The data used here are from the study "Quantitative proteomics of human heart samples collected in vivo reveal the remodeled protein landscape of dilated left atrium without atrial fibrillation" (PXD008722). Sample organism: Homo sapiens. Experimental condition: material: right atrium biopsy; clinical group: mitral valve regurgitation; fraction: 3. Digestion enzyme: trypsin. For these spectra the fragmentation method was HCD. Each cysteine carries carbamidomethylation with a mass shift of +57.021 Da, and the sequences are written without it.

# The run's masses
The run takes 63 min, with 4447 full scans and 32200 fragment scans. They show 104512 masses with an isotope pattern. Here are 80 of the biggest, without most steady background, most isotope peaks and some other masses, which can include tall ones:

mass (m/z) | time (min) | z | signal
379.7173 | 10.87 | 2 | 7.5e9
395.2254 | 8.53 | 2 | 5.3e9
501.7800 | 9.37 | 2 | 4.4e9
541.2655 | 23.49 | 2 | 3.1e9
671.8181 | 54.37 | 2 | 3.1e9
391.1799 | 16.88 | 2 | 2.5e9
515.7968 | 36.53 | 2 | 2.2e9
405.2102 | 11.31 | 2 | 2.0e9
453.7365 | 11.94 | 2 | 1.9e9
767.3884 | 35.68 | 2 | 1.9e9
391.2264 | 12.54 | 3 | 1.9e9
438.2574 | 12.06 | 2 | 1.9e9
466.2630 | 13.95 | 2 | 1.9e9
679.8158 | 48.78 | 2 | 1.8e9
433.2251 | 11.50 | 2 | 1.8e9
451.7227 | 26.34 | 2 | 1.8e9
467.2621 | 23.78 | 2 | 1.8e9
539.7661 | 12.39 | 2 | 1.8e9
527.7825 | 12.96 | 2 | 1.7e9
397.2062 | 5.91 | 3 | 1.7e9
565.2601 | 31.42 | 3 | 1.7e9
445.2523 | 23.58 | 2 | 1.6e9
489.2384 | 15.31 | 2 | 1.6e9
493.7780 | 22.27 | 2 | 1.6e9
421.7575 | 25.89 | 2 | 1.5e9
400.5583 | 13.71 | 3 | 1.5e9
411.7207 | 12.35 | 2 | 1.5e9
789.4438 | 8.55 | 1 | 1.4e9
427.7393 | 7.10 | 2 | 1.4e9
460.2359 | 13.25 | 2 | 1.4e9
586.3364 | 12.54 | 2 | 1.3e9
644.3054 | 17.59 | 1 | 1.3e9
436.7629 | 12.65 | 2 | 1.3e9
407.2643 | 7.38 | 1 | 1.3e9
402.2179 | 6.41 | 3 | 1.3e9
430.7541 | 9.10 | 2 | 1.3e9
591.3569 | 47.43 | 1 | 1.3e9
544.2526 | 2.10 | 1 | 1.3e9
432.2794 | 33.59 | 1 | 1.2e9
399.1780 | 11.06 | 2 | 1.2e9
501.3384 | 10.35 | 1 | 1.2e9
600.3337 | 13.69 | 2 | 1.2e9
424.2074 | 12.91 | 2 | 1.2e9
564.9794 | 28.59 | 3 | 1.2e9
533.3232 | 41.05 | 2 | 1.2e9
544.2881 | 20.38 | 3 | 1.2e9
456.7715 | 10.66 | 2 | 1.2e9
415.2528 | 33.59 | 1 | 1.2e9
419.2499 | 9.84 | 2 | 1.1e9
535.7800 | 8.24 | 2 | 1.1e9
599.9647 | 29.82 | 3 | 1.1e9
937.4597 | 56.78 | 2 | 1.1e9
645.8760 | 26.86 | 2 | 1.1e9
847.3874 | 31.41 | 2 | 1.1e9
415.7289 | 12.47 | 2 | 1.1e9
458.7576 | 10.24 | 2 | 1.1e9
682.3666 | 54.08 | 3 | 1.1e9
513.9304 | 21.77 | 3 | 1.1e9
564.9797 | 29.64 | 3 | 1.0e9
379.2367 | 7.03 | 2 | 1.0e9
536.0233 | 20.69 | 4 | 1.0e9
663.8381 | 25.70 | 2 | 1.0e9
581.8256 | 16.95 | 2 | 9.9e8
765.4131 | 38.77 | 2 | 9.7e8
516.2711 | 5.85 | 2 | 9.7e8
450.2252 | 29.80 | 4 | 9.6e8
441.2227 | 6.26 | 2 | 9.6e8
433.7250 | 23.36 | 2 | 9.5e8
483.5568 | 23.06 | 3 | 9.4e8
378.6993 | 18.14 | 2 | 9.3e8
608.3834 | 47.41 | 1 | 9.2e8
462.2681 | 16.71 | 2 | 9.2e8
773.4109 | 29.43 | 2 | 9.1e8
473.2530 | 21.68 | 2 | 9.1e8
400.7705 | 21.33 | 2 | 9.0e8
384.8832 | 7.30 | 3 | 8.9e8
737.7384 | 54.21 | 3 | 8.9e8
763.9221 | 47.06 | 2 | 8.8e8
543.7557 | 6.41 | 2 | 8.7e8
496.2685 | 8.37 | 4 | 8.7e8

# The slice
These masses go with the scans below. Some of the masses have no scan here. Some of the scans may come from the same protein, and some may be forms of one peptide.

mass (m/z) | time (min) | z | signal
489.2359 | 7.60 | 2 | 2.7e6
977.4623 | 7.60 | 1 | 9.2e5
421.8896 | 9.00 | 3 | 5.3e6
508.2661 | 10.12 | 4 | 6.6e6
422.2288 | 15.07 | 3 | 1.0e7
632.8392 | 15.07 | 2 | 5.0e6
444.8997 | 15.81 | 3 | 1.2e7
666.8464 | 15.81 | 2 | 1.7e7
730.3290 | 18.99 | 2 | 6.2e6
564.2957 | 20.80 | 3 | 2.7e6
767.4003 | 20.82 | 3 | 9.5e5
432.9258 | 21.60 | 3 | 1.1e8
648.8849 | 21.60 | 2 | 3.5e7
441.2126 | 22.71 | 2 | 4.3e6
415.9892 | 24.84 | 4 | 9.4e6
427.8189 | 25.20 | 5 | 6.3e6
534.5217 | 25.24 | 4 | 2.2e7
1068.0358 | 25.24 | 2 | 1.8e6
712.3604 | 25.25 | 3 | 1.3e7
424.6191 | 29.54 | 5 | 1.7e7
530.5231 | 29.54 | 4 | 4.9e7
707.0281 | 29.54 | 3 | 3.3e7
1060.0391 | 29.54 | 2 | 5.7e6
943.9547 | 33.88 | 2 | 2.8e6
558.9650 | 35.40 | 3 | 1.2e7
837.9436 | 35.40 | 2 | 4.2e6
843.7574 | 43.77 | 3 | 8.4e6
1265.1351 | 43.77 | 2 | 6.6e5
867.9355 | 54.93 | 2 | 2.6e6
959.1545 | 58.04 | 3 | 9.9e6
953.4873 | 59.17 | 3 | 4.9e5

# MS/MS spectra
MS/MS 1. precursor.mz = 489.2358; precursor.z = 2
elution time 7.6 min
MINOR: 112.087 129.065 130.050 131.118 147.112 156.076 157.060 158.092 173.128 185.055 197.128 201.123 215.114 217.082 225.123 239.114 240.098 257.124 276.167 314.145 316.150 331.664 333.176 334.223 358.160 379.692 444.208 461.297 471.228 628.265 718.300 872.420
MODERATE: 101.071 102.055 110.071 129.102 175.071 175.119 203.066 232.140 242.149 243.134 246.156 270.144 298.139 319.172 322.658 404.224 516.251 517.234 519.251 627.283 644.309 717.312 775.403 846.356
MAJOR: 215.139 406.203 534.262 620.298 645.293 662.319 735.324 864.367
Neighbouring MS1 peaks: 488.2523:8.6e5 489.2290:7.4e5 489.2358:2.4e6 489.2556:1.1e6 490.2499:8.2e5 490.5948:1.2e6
Assignment: DSLQQSSGR, probability 0.99
Source protein: Dystrophin (DMD, P11532)
Explained peaks: 101.071 is immonium Q | 112.087 is immonium R-NH3 | 158.092 is y1-NH3 | 173.128 is internal-SL-CO | 175.071 is a2 | 175.119 is y1 | 185.055 is b2-H2O | 201.123 is internal-SL | 203.066 is b2 | 215.114 is y2-NH3 | 232.140 is y2 | 242.149 is internal-LQ | 257.124 is internal-QQ | 298.139 is b3-H2O | 316.150 is b3 | 319.172 is y3 | 322.658 is y6-H2O++ | 331.664 is y6++ | 379.692 is y7-NH3++ | 406.203 is y4 | 444.208 is b4 | 516.251 is y5-H2O | 517.234 is y5-NH3 | 534.262 is y5 | 644.309 is y6-H2O | 645.293 is y6-NH3 | 662.319 is y6 | 775.403 is y7

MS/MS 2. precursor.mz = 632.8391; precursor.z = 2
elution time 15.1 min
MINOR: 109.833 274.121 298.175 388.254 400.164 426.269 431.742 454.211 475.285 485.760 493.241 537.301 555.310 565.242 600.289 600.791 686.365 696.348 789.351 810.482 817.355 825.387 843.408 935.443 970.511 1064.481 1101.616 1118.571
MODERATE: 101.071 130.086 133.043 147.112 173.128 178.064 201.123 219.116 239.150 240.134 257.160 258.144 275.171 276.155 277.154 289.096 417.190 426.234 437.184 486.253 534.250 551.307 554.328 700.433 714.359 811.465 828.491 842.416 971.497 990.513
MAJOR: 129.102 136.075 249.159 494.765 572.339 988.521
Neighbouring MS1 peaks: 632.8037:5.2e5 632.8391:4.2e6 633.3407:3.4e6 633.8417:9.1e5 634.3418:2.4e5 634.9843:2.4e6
Assignment: YICQKPSIQK, probability 0.99
Source protein: E3 ubiquitin-protein ligase HUWE1 (HUWE1, Q7Z6Z7)
Explained peaks: 101.071 is immonium Q | 129.102 is y1-H2O | 130.086 is y1-NH3 | 133.043 is immonium C(cam) | 136.075 is immonium Y | 147.112 is y1 | 173.128 is internal-SI-CO | 201.123 is internal-SI | 249.159 is a2 | 257.160 is y2-H2O | 258.144 is y2-NH3 | 274.121 is internal-IC | 275.171 is y2 | 277.154 is b2 | 289.096 is internal-CQ | 298.175 is internal-PSI | 388.254 is y3 | 417.190 is internal-CQK | 426.234 is internal-PSIQ | 426.269 is internal-KPSI | 437.184 is b3 | 475.285 is y4 | 485.760 is y8-H2O++ | 486.253 is y8-NH3++ | 494.765 is y8++ | 551.307 is y9++ | 554.328 is y5-H2O | 555.310 is y5-NH3 | 565.242 is b4 | 572.339 is y5 | 700.433 is y6 | 810.482 is y7-H2O | 811.465 is y7-NH3 | 828.491 is y7 | 970.511 is y8-H2O | 971.497 is y8-NH3 | 988.521 is y8 | 990.513 is b8 | 1118.571 is b9

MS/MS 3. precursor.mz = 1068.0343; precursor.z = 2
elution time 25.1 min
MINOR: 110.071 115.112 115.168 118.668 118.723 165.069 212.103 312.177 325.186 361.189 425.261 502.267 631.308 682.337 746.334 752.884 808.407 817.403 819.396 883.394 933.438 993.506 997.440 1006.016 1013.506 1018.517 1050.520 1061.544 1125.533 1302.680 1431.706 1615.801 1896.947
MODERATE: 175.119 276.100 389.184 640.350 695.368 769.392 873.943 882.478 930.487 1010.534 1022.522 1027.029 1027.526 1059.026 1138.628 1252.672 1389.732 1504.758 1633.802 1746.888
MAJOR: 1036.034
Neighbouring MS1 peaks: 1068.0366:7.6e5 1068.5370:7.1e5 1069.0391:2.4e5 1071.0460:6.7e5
Assignment: M[Oxidation]QILEDHNKQLESQLHR, probability 0.99
Source protein: Dystrophin (DMD, P11532) (or a close relative)
Explained peaks: 110.071 is immonium H | 175.119 is y1 | 212.103 is b2-CH4SO | 276.100 is b2 | 312.177 is y2 | 325.186 is b3-CH4SO | 361.189 is a3 | 389.184 is b3 | 425.261 is y3 | 502.267 is b4 | 631.308 is b5 | 640.350 is y5 | 682.337 is b6-CH4SO | 695.368 is y11++ | 746.334 is b6 | 752.884 is y12++ | 769.392 is y6 | 817.403 is y13++ | 819.396 is b7-CH4SO | 873.943 is y14++ | 882.478 is y7 | 883.394 is b7 | 930.487 is y15++ | 933.438 is b8-CH4SO | 993.506 is y8-NH3 | 997.440 is b8 | 1010.534 is y8 | 1036.034 is precursor-CH4SO++ | 1059.026 is precursor-H2O++ | 1125.533 is b9 | 1138.628 is y9 | 1252.672 is y10 | 1302.680 is b11-CH4SO | 1389.732 is y11 | 1504.758 is y12 | 1615.801 is y13-H2O | 1633.802 is y13 | 1746.888 is y14 | 1896.947 is b16-CH4SO

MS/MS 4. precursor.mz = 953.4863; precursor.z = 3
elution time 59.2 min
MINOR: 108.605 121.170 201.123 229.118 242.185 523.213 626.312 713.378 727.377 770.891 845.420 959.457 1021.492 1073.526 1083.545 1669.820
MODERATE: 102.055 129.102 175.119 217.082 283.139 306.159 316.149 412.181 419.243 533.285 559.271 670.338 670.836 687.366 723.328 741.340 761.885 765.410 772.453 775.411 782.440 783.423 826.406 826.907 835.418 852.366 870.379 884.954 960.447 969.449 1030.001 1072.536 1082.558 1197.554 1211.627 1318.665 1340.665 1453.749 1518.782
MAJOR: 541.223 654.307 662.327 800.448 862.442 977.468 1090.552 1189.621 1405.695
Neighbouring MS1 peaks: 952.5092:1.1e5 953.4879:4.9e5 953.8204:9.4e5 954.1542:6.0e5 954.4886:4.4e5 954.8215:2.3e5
Assignment: LKTTENIPGGAEEISEVLDSLENLMR, probability 0.98
Source protein: Dystrophin (DMD, P11532)
Explained peaks: 102.055 is immonium E | 175.119 is y1 | 201.123 is internal-IS | 217.082 is internal-SE | 229.118 is internal-EV | 242.185 is b2 | 283.139 is internal-PGGA | 306.159 is y2 | 316.149 is internal-SEV | 412.181 is internal-PGGAE | 419.243 is y3 | 533.285 is y4 | 541.223 is internal-PGGAEE | 662.327 is y5 | 670.338 is b6-NH3 | 670.836 is b13++ | 687.366 is b6 | 727.377 is b14++ | 761.885 is b15-H2O++ | 770.891 is b15++ | 772.453 is a7 | 775.411 is y6 | 782.440 is b7-H2O | 783.423 is b7-NH3 | 800.448 is b7 | 826.406 is b16-H2O++ | 826.907 is b16-NH3++ | 835.418 is b16++ | 845.420 is y7-NH3 | 862.442 is y7 | 884.954 is b17++ | 959.457 is y8-H2O | 960.447 is y8-NH3 | 977.468 is y8 | 1021.492 is y19-NH3++ | 1030.001 is y19++ | 1072.536 is y9-H2O | 1073.526 is y9-NH3 | 1090.552 is y9 | 1189.621 is y10 | 1211.627 is b12 | 1318.665 is y11 | 1340.665 is b13 | 1405.695 is y12 | 1453.749 is b14 | 1518.782 is y13 | 1669.820 is b16

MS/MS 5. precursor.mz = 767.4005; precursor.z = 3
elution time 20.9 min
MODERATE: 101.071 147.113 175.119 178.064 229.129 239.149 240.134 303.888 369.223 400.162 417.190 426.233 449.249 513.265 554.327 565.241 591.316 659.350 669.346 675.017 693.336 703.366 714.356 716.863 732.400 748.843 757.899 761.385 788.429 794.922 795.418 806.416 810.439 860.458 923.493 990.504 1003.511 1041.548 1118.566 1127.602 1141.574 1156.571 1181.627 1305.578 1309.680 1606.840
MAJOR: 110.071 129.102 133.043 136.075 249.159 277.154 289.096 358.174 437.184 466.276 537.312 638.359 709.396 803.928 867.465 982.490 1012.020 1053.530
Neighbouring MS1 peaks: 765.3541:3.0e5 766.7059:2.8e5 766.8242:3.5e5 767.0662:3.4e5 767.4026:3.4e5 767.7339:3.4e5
Assignment: YICQKPSIQKADGTATAPPPR as its M+1 isotope, probability 0.99
Source protein: E3 ubiquitin-protein ligase HUWE1 (HUWE1, Q7Z6Z7)
Explained peaks: 101.071 is immonium Q | 133.043 is immonium C(cam) | 136.075 is immonium Y | 175.119 is y1 | 249.159 is a2 | 277.154 is b2 | 289.096 is internal-CQ | 369.223 is y3 | 417.190 is internal-CQK | 426.233 is internal-PSIQ | 437.184 is b3 | 449.249 is y4-NH3 | 466.276 is y4 | 537.312 is y5 | 554.327 is internal-PSIQK | 565.241 is b4 | 591.316 is y12++ | 638.359 is y6 | 659.350 is b11++ | 675.017 is y19+++ | 693.336 is b5 | 709.396 is y7 | 716.863 is b12++ | 761.385 is precursor-NH3+++ | 794.922 is y16-H2O++ | 795.418 is y16-NH3++ | 803.928 is y16++ | 810.439 is y8 | 867.465 is y9 | 923.493 is y18-NH3++ | 982.490 is y10 | 990.504 is b8 | 1003.511 is y19-NH3++ | 1012.020 is y19++ | 1053.530 is y11 | 1118.566 is b9 | 1181.627 is y12 | 1309.680 is y13 | 1606.840 is y16

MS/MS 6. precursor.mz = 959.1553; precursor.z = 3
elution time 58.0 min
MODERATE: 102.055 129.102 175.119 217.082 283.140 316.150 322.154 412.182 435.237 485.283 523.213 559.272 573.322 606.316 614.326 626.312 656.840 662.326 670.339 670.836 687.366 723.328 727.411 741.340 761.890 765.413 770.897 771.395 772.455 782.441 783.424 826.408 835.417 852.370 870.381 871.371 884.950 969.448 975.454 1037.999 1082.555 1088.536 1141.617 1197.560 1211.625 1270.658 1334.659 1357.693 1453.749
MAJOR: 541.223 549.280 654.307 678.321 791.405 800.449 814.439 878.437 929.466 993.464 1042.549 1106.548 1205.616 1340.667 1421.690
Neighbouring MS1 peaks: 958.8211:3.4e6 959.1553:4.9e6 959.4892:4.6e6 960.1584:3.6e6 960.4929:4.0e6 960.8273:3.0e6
Assignment: LKTTENIPGGAEEISEVLDSLENLM[Oxidation]R as its M+1 isotope, probability 0.99
Source protein: Dystrophin (DMD, P11532)
Explained peaks: 102.055 is immonium E | 175.119 is y1 | 217.082 is internal-SE | 283.140 is internal-PGGA | 316.150 is internal-SEV | 322.154 is y2 | 412.182 is internal-PGGAE | 435.237 is y3 | 485.283 is y4-CH4SO | 541.223 is internal-PGGAEE | 549.280 is y4 | 573.322 is b5 | 606.316 is b12++ | 614.326 is y5-CH4SO | 662.326 is b13-NH3++ | 670.339 is b6-NH3 | 670.836 is b13++ | 678.321 is y5 | 687.366 is b6 | 727.411 is y6-CH4SO | 761.890 is b15-H2O++ | 770.897 is b15++ | 771.395 is b15++ M+1 | 772.455 is a7 | 782.441 is b7-H2O | 783.424 is b7-NH3 | 791.405 is y6 | 800.449 is b7 | 814.439 is y7-CH4SO | 826.408 is b16-H2O++ | 835.417 is b16++ | 878.437 is y7 | 884.950 is b17++ | 929.466 is y8-CH4SO | 975.454 is y8-H2O | 993.464 is y8 | 1037.999 is y19++ | 1042.549 is y9-CH4SO | 1088.536 is y9-H2O | 1106.548 is y9 | 1141.617 is y10-CH4SO | 1205.616 is y10 | 1211.625 is b12 | 1270.658 is y11-CH4SO | 1334.659 is y11 | 1340.667 is b13 | 1357.693 is y12-CH4SO | 1421.690 is y12 | 1453.749 is b14

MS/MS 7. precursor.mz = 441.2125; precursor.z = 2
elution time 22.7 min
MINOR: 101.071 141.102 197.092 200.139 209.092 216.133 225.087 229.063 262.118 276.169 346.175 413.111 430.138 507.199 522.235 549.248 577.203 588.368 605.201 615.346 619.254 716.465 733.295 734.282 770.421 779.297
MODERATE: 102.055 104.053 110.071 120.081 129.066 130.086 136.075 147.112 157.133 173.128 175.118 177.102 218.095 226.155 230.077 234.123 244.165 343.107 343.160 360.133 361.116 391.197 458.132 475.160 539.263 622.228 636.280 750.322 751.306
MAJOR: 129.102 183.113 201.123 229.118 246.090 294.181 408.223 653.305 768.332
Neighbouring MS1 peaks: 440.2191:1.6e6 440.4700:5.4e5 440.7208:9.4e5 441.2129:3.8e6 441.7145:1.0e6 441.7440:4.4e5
Assignment: LDNMNFK, probability 0.99
Source protein: Dystrophin (DMD, P11532)
Explained peaks: 104.053 is immonium M | 120.081 is immonium F | 129.102 is y1-H2O | 130.086 is y1-NH3 | 147.112 is y1 | 201.123 is a2 | 218.095 is internal-NM-CO | 229.118 is b2 | 230.077 is internal-DN | 234.123 is internal-NF-CO | 246.090 is internal-NM | 262.118 is internal-NF | 276.169 is y2-H2O | 294.181 is y2 | 343.160 is b3 | 360.133 is internal-NMN | 361.116 is internal-DNM | 391.197 is y3-NH3 | 408.223 is y3 | 475.160 is internal-DNMN | 507.199 is internal-NMNF | 522.235 is y4-NH3 | 539.263 is y4 | 636.280 is y5-NH3 | 653.305 is y5 | 750.322 is y6-H2O | 751.306 is y6-NH3 | 768.332 is y6

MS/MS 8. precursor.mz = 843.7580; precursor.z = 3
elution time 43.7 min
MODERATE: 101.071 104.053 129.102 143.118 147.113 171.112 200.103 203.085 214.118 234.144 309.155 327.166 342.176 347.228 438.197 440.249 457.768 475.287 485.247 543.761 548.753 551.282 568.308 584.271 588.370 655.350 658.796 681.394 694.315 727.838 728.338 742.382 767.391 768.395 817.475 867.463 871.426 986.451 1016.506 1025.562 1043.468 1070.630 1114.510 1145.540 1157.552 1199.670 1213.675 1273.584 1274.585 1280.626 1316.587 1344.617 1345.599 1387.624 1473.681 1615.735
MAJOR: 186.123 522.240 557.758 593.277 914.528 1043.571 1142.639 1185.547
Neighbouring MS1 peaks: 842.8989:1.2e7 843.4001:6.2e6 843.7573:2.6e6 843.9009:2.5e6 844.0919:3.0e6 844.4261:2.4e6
Assignment: RQAEGLSEDGAAMAVEPTQIQLSK, probability 0.99
Source protein: Dystrophin (DMD, P11532)
Explained peaks: 101.071 is immonium Q | 104.053 is immonium M | 129.102 is y1-H2O | 143.118 is internal-GL-CO | 147.113 is y1 | 171.112 is internal-GL | 200.103 is internal-QA | 203.085 is internal-AM | 234.144 is y2 | 309.155 is internal-PTQ-H2O | 327.166 is internal-PTQ | 347.228 is y3 | 440.249 is internal-PTQI | 457.768 is y8++ | 475.287 is y4 | 485.247 is b4 | 522.240 is b10++ | 548.753 is b11-H2O++ | 557.758 is b11++ | 568.308 is internal-PTQIQ | 584.271 is b12-H2O++ | 588.370 is y5 | 593.277 is b12++ | 655.350 is b6 | 658.796 is b13++ | 681.394 is internal-PTQIQL | 694.315 is b14++ | 742.382 is b7 | 817.475 is y7 | 871.426 is b8 | 914.528 is y8 | 986.451 is b9 | 1025.562 is y9-H2O | 1043.468 is b10 | 1043.571 is y9 | 1114.510 is b11 | 1142.639 is y10 | 1157.552 is a12 | 1185.547 is b12 | 1213.675 is y11 | 1316.587 is b13 | 1387.624 is b14 | 1615.735 is b16

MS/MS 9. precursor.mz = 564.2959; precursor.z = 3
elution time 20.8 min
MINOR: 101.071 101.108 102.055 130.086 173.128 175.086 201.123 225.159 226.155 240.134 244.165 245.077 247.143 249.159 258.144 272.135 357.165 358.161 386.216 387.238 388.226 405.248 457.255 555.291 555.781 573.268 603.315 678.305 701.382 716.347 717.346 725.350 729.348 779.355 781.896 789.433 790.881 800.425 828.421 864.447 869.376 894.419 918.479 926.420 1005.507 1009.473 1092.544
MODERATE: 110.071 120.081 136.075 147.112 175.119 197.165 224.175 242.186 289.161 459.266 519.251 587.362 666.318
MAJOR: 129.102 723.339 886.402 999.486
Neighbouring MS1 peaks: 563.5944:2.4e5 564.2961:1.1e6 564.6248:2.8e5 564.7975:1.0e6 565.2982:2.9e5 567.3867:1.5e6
Assignment: KLEDLSSEW[Oxidation]KAVNR, probability 0.90
Source protein: Dystrophin (DMD, P11532)
Explained peaks: 101.108 is a1 | 102.055 is immonium E | 175.119 is y1 | 224.175 is b2-H2O | 225.159 is b2-NH3 | 242.186 is b2 | 272.135 is y2-NH3 | 289.161 is y2 | 388.226 is y3 | 459.266 is y4 | 587.362 is y5 | 603.315 is y10++ | 716.347 is y12-H2O++ | 725.350 is y12++ | 781.896 is y13++ | 789.433 is y6 | 918.479 is y7 | 1005.507 is y8 | 1092.544 is y9

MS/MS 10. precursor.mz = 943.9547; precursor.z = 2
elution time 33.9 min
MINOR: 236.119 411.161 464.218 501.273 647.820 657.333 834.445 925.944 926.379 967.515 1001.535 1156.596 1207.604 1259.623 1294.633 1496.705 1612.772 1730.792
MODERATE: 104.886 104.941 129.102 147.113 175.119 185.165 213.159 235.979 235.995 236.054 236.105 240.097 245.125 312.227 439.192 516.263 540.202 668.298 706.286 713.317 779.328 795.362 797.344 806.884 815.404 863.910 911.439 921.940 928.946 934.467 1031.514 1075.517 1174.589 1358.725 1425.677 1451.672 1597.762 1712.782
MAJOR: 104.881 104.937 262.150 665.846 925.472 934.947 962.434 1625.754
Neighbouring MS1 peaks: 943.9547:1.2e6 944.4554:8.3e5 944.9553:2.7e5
Assignment: [Acetyl]-TNPSDRVLPANSMAESR, probability 0.99
Source protein: Plasma membrane calcium-transporting ATPase 4 (ATP2B4, P23634)
Explained peaks: 175.119 is y1 | 185.165 is internal-VL-CO | 213.159 is internal-VL | 240.097 is b2-H2O | 245.125 is y2-NH3 | 262.150 is y2 | 647.820 is b12++ | 657.333 is y12-NH3++ | 665.846 is y12++ | 713.317 is b6 | 795.362 is b7-NH3 | 806.884 is y15-NH3++ | 815.404 is y15++ | 863.910 is y16-NH3++ | 925.472 is b8 | 934.947 is precursor-H2O++ | 962.434 is y9 | 1075.517 is y10 | 1174.589 is y11 | 1207.604 is b11 | 1294.633 is b12 | 1425.677 is b13 | 1496.705 is b14 | 1597.762 is a15 | 1612.772 is y15-NH3 | 1625.754 is b15 | 1712.782 is b16

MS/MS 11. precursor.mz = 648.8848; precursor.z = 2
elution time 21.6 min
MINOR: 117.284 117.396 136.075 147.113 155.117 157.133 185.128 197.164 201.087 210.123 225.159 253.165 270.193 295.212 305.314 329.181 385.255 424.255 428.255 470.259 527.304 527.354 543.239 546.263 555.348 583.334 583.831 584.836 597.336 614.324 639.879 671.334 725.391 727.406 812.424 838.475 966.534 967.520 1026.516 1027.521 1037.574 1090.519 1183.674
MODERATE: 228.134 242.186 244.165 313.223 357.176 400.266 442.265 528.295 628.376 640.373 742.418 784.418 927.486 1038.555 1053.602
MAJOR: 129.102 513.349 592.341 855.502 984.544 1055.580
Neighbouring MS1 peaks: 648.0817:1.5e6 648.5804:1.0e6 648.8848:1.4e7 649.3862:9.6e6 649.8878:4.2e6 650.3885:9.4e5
Assignment: LKAELNDIRPK, probability 0.99
Source protein: Dystrophin (DMD, P11532)
Explained peaks: 129.102 is y1-H2O | 147.113 is y1 | 201.087 is internal-AE | 225.159 is b2-NH3 | 228.134 is internal-LN | 242.186 is b2 | 244.165 is y2 | 270.193 is internal-IR | 295.212 is b3-H2O | 313.223 is b3 | 329.181 is internal-KAE | 357.176 is internal-ELN | 400.266 is y3 | 424.255 is b4-H2O | 428.255 is y7++ | 442.265 is b4 | 513.349 is y4 | 527.304 is b9++ | 527.354 is a5 | 528.295 is y9++ | 555.348 is b5 | 583.334 is y10-H2O++ | 583.831 is y10-NH3++ | 592.341 is y10++ | 628.376 is y5 | 639.879 is precursor-H2O++ | 640.373 is precursor-NH3++ | 725.391 is y6-NH3 | 742.418 is y6 | 784.418 is b7 | 838.475 is y7-NH3 | 855.502 is y7 | 966.534 is y8-H2O | 967.520 is y8-NH3 | 984.544 is y8 | 1037.574 is y9-H2O | 1038.555 is y9-NH3 | 1053.602 is b9 | 1055.580 is y9 | 1183.674 is y10

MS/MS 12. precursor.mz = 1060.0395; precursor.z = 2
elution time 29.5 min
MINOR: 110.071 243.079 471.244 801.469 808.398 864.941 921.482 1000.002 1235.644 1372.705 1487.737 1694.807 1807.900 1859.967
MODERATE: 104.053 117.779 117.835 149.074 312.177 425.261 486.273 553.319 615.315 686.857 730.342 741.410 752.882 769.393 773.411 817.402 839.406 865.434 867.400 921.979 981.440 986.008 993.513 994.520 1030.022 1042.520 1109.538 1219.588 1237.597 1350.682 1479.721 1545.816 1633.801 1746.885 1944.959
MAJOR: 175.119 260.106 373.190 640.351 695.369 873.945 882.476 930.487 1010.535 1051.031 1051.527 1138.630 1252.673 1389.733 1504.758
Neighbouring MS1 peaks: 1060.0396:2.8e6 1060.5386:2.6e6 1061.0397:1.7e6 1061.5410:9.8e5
Relative to scan 3, this peptide measures about 15.99 Da lighter. Shared peaks include scan 3's y11++, y12, y12++, y13, y13++, y14, y14++ and y15++. Shifted by that mass: that scan's b2 to 260.106, b3 to 373.190, b4 to 486.273, b5 to 615.315, b6 to 730.342.
Assignment: MQILEDHNKQLESQLHR, probability 0.99
Source protein: Dystrophin (DMD, P11532) (or a close relative)
Explained peaks: 104.053 is immonium M | 110.071 is immonium H | 175.119 is y1 | 243.079 is b2-NH3 | 260.106 is b2 | 312.177 is y2 | 373.190 is b3 | 425.261 is y3 | 471.244 is internal-ILED | 486.273 is b4 | 553.319 is y4 | 615.315 is b5 | 640.351 is y5 | 686.857 is y11-NH3++ | 695.369 is y11++ | 730.342 is b6 | 752.882 is y12++ | 769.393 is y6 | 808.398 is y13-H2O++ | 817.402 is y13++ | 839.406 is a7 | 864.941 is y14-H2O++ | 865.434 is y14-NH3++ | 867.400 is b7 | 873.945 is y14++ | 882.476 is y7 | 921.482 is y15-H2O++ | 921.979 is y15-NH3++ | 930.487 is y15++ | 981.440 is b8 | 986.008 is y16-NH3++ | 993.513 is y8-NH3 | 994.520 is y16++ | 1010.535 is y8 | 1051.031 is precursor-H2O++ | 1051.527 is precursor-NH3++ | 1109.538 is b9 | 1138.630 is y9 | 1219.588 is b10-H2O | 1235.644 is y10-NH3 | 1237.597 is b10 | 1252.673 is y10 | 1350.682 is b11 | 1372.705 is y11-NH3 | 1389.733 is y11 | 1479.721 is b12 | 1487.737 is y12-NH3 | 1504.758 is y12 | 1633.801 is y13 | 1694.807 is b14 | 1746.885 is y14 | 1807.900 is b15 | 1859.967 is y15 | 1944.959 is b16

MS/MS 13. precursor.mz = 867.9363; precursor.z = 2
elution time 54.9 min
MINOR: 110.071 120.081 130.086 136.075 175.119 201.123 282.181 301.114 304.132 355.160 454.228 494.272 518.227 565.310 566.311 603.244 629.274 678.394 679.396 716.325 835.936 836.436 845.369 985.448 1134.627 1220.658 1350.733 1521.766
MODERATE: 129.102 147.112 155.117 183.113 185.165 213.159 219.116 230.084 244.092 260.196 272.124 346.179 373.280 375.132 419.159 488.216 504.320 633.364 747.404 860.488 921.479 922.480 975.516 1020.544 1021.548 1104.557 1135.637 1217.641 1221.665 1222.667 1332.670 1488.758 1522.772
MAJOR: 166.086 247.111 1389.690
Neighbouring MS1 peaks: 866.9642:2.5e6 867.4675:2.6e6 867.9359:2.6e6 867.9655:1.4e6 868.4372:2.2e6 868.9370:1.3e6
Assignment: VM[Oxidation]VGDLEDINEMIIK, probability 0.99
Source protein: Dystrophin (DMD, P11532)
Explained peaks: 129.102 is y1-H2O | 130.086 is y1-NH3 | 147.112 is y1 | 183.113 is b2-CH4SO | 219.116 is a2 | 247.111 is b2 | 260.196 is y2 | 272.124 is internal-VGD | 282.181 is b3-CH4SO | 304.132 is internal-M[Oxidation]VG | 346.179 is b3 | 373.280 is y3 | 375.132 is internal-NEM | 419.159 is internal-M[Oxidation]VGD | 454.228 is b5-CH4SO | 488.216 is internal-INEM | 504.320 is y4 | 518.227 is b5 | 633.364 is y5 | 747.404 is y6 | 835.936 is precursor-CH4SO++ | 836.436 is precursor-CH4SO++ M+1 | 860.488 is y7 | 975.516 is y8 | 1104.557 is y9 | 1217.641 is y10 | 1332.670 is y11 | 1389.690 is y12 | 1488.758 is y13

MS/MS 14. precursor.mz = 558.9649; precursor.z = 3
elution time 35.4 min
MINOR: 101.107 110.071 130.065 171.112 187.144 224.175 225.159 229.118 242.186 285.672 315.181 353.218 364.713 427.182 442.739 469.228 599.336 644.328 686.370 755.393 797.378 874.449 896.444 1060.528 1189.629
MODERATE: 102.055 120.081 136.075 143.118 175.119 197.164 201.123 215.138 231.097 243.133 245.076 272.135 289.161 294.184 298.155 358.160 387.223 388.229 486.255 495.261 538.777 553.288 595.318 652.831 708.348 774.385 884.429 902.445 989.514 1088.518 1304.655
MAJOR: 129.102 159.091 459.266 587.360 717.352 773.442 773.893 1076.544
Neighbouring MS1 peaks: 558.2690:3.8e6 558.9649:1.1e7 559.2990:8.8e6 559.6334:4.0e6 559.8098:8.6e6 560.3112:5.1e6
Against scan 9, the neutral mass is about 15.99 Da lighter. Recurring here: scan 9's b2, y1, y2, y3, y4 and y5. Shifted by that mass, divided by the ion's charge: scan 9's y6 to 773.442, y8 to 989.514, y9 to 1076.544, y10++ to 595.318, y12++ to 717.352.
Assignment: KLEDLSSEWKAVNR, probability 0.99
Source protein: Dystrophin (DMD, P11532)
Explained peaks: 101.107 is a1 | 102.055 is immonium E | 143.118 is internal-AV-CO | 159.091 is immonium W | 171.112 is internal-AV | 175.119 is y1 | 201.123 is internal-LS | 215.138 is internal-LE-CO | 224.175 is b2-H2O | 225.159 is b2-NH3 | 229.118 is internal-DL | 242.186 is b2 | 243.133 is internal-LE | 245.076 is internal-ED | 272.135 is y2-NH3 | 285.672 is y5-NH3++ | 289.161 is y2 | 294.184 is y5++ | 315.181 is internal-WK | 353.218 is b3-H2O | 358.160 is internal-LED | 387.223 is y6++ | 388.229 is y3 | 442.739 is y7-H2O++ | 459.266 is y4 | 469.228 is b4-NH3 | 486.255 is b4 | 495.261 is y8++ | 538.777 is y9++ | 553.288 is precursor-NH3+++ | 587.360 is y5 | 595.318 is y10++ | 599.336 is b5 | 644.328 is b11++ | 652.831 is y11++ | 686.370 is b6 | 708.348 is y12-H2O++ | 717.352 is y12++ | 755.393 is b7-H2O | 773.442 is y6 | 773.893 is y13++ | 874.449 is a8 | 884.429 is b8-H2O | 902.445 is b8 | 989.514 is y8 | 1060.528 is a9 | 1076.544 is y9 | 1088.518 is b9 | 1189.629 is y10 | 1304.655 is y11

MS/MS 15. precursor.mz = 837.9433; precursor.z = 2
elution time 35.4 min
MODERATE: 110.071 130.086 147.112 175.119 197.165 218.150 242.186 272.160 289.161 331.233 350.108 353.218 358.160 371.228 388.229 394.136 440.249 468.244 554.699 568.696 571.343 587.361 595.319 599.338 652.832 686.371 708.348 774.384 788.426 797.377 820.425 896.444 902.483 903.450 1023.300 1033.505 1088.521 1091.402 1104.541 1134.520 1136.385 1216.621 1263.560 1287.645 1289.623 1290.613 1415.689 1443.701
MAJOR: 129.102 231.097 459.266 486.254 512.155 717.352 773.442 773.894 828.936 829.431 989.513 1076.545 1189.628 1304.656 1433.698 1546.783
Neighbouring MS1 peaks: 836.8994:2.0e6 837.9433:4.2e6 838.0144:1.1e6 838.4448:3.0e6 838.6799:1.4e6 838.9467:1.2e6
Same neutral mass as scan 14, in a different charge state and at about the same time. Shared peaks include scan 14's y8, y9, y10, y10++, y11, y11++, y12++ and y13++.
Assignment: KLEDLSSEWKAVNR, probability 0.99
Source protein: Dystrophin (DMD, P11532)
Explained peaks: 175.119 is y1 | 242.186 is b2 | 289.161 is y2 | 353.218 is b3-H2O | 358.160 is internal-LED | 371.228 is b3 | 388.229 is y3 | 459.266 is y4 | 468.244 is b4-H2O | 486.254 is b4 | 571.343 is a5 | 587.361 is y5 | 595.319 is y10++ | 599.338 is b5 | 652.832 is y11++ | 686.371 is b6 | 708.348 is y12-H2O++ | 717.352 is y12++ | 773.442 is y6 | 773.894 is y13++ | 828.936 is precursor-H2O++ | 829.431 is precursor-NH3++ | 902.483 is y7 | 989.513 is y8 | 1076.545 is y9 | 1088.521 is b9 | 1189.628 is y10 | 1216.621 is b10 | 1287.645 is b11 | 1304.656 is y11 | 1415.689 is y12-H2O | 1433.698 is y12 | 1546.783 is y13

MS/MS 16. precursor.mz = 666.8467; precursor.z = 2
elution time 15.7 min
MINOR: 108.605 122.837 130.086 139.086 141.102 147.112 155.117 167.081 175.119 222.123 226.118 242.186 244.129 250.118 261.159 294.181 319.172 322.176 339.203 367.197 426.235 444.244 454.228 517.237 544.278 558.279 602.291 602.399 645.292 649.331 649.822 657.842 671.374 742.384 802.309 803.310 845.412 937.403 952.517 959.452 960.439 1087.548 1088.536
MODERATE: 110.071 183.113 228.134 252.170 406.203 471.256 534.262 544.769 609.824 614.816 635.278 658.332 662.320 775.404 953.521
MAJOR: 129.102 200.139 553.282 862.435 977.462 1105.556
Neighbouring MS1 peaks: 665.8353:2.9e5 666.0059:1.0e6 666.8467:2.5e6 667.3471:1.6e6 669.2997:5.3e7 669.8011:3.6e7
Against scan 1, this peptide measures about 355.22 Da heavier. Shared peaks include that scan's y1, y3, y4, y5, y6 and y7. Moved by the same mass: that scan's b3 to 671.374 (b6 here).
Assignment: NIKDSLQQSSGR, probability 0.99
Source protein: Dystrophin (DMD, P11532)
Explained peaks: 175.119 is y1 | 200.139 is a2 | 228.134 is b2 | 242.186 is internal-IK | 244.129 is internal-KD | 319.172 is y3 | 339.203 is b3-NH3 | 406.203 is y4 | 444.244 is internal-IKDS | 454.228 is b4-NH3 | 471.256 is b4 | 517.237 is y5-NH3 | 534.262 is y5 | 544.278 is y10-H2O++ | 544.769 is y10-NH3++ | 553.282 is y10++ | 609.824 is y11++ | 645.292 is y6-NH3 | 657.842 is precursor-H2O++ | 658.332 is precursor-NH3++ | 662.320 is y6 | 671.374 is b6 | 775.404 is y7 | 845.412 is y8-NH3 | 862.435 is y8 | 959.452 is y9-H2O | 960.439 is y9-NH3 | 977.462 is y9 | 1087.548 is y10-H2O | 1088.536 is y10-NH3 | 1105.556 is y10

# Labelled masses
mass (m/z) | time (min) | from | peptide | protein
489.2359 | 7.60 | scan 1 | DSLQQSSGR | DMD
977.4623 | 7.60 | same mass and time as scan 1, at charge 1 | DSLQQSSGR | DMD
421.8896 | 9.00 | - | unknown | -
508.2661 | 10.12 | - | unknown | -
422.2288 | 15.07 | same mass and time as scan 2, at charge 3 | YICQKPSIQK | HUWE1
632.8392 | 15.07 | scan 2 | YICQKPSIQK | HUWE1
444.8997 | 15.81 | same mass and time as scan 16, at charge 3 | NIKDSLQQSSGR | DMD
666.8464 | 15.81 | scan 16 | NIKDSLQQSSGR | DMD
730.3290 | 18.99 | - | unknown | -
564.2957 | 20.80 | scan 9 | KLEDLSSEW[Oxidation]KAVNR | DMD
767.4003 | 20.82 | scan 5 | YICQKPSIQKADGTATAPPPR as its M+1 isotope | HUWE1
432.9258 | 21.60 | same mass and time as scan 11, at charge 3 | LKAELNDIRPK | DMD
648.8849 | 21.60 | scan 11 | LKAELNDIRPK | DMD
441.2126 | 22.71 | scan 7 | LDNMNFK | DMD
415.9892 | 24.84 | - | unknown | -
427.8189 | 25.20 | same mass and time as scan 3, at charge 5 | M[Oxidation]QILEDHNKQLESQLHR | DMD (or a close relative)
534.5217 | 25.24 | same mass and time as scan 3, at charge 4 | M[Oxidation]QILEDHNKQLESQLHR | DMD (or a close relative)
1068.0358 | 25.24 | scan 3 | M[Oxidation]QILEDHNKQLESQLHR | DMD (or a close relative)
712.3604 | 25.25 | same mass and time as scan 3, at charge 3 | M[Oxidation]QILEDHNKQLESQLHR | DMD (or a close relative)
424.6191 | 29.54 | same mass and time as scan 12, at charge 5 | MQILEDHNKQLESQLHR | DMD (or a close relative)
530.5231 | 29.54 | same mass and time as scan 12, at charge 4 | MQILEDHNKQLESQLHR | DMD (or a close relative)
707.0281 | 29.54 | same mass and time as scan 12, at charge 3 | MQILEDHNKQLESQLHR | DMD (or a close relative)
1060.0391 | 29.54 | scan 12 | MQILEDHNKQLESQLHR | DMD (or a close relative)
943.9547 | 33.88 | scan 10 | [Acetyl]-TNPSDRVLPANSMAESR | ATP2B4
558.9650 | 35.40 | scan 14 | KLEDLSSEWKAVNR | DMD
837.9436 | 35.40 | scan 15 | KLEDLSSEWKAVNR | DMD
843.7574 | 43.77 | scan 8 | RQAEGLSEDGAAMAVEPTQIQLSK | DMD
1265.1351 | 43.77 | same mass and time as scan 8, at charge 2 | RQAEGLSEDGAAMAVEPTQIQLSK | DMD
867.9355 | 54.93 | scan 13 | VM[Oxidation]VGDLEDINEMIIK | DMD
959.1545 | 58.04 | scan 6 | LKTTENIPGGAEEISEVLDSLENLM[Oxidation]R as its M+1 isotope | DMD
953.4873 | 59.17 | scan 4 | LKTTENIPGGAEEISEVLDSLENLMR | DMD

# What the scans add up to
- Scans 1, 3, 4, 6, 7, 8, 9, 11, 12, 13, 14, 15 and 16: 9 peptides of Dystrophin (DMD, P11532). These scans cover residues 1289-1314, 1720-1730, 1931-1954, 2040-2051, 2402-2415, 2498-2512, 2779-2785 and 3576-3592 of its 3685 residues. 1 of the peptides could also come from a close relative.
- Scans 2 and 5: 2 peptides of E3 ubiquitin-protein ligase HUWE1 (HUWE1, Q7Z6Z7). These scans cover residues 697-717 of its 4374 residues.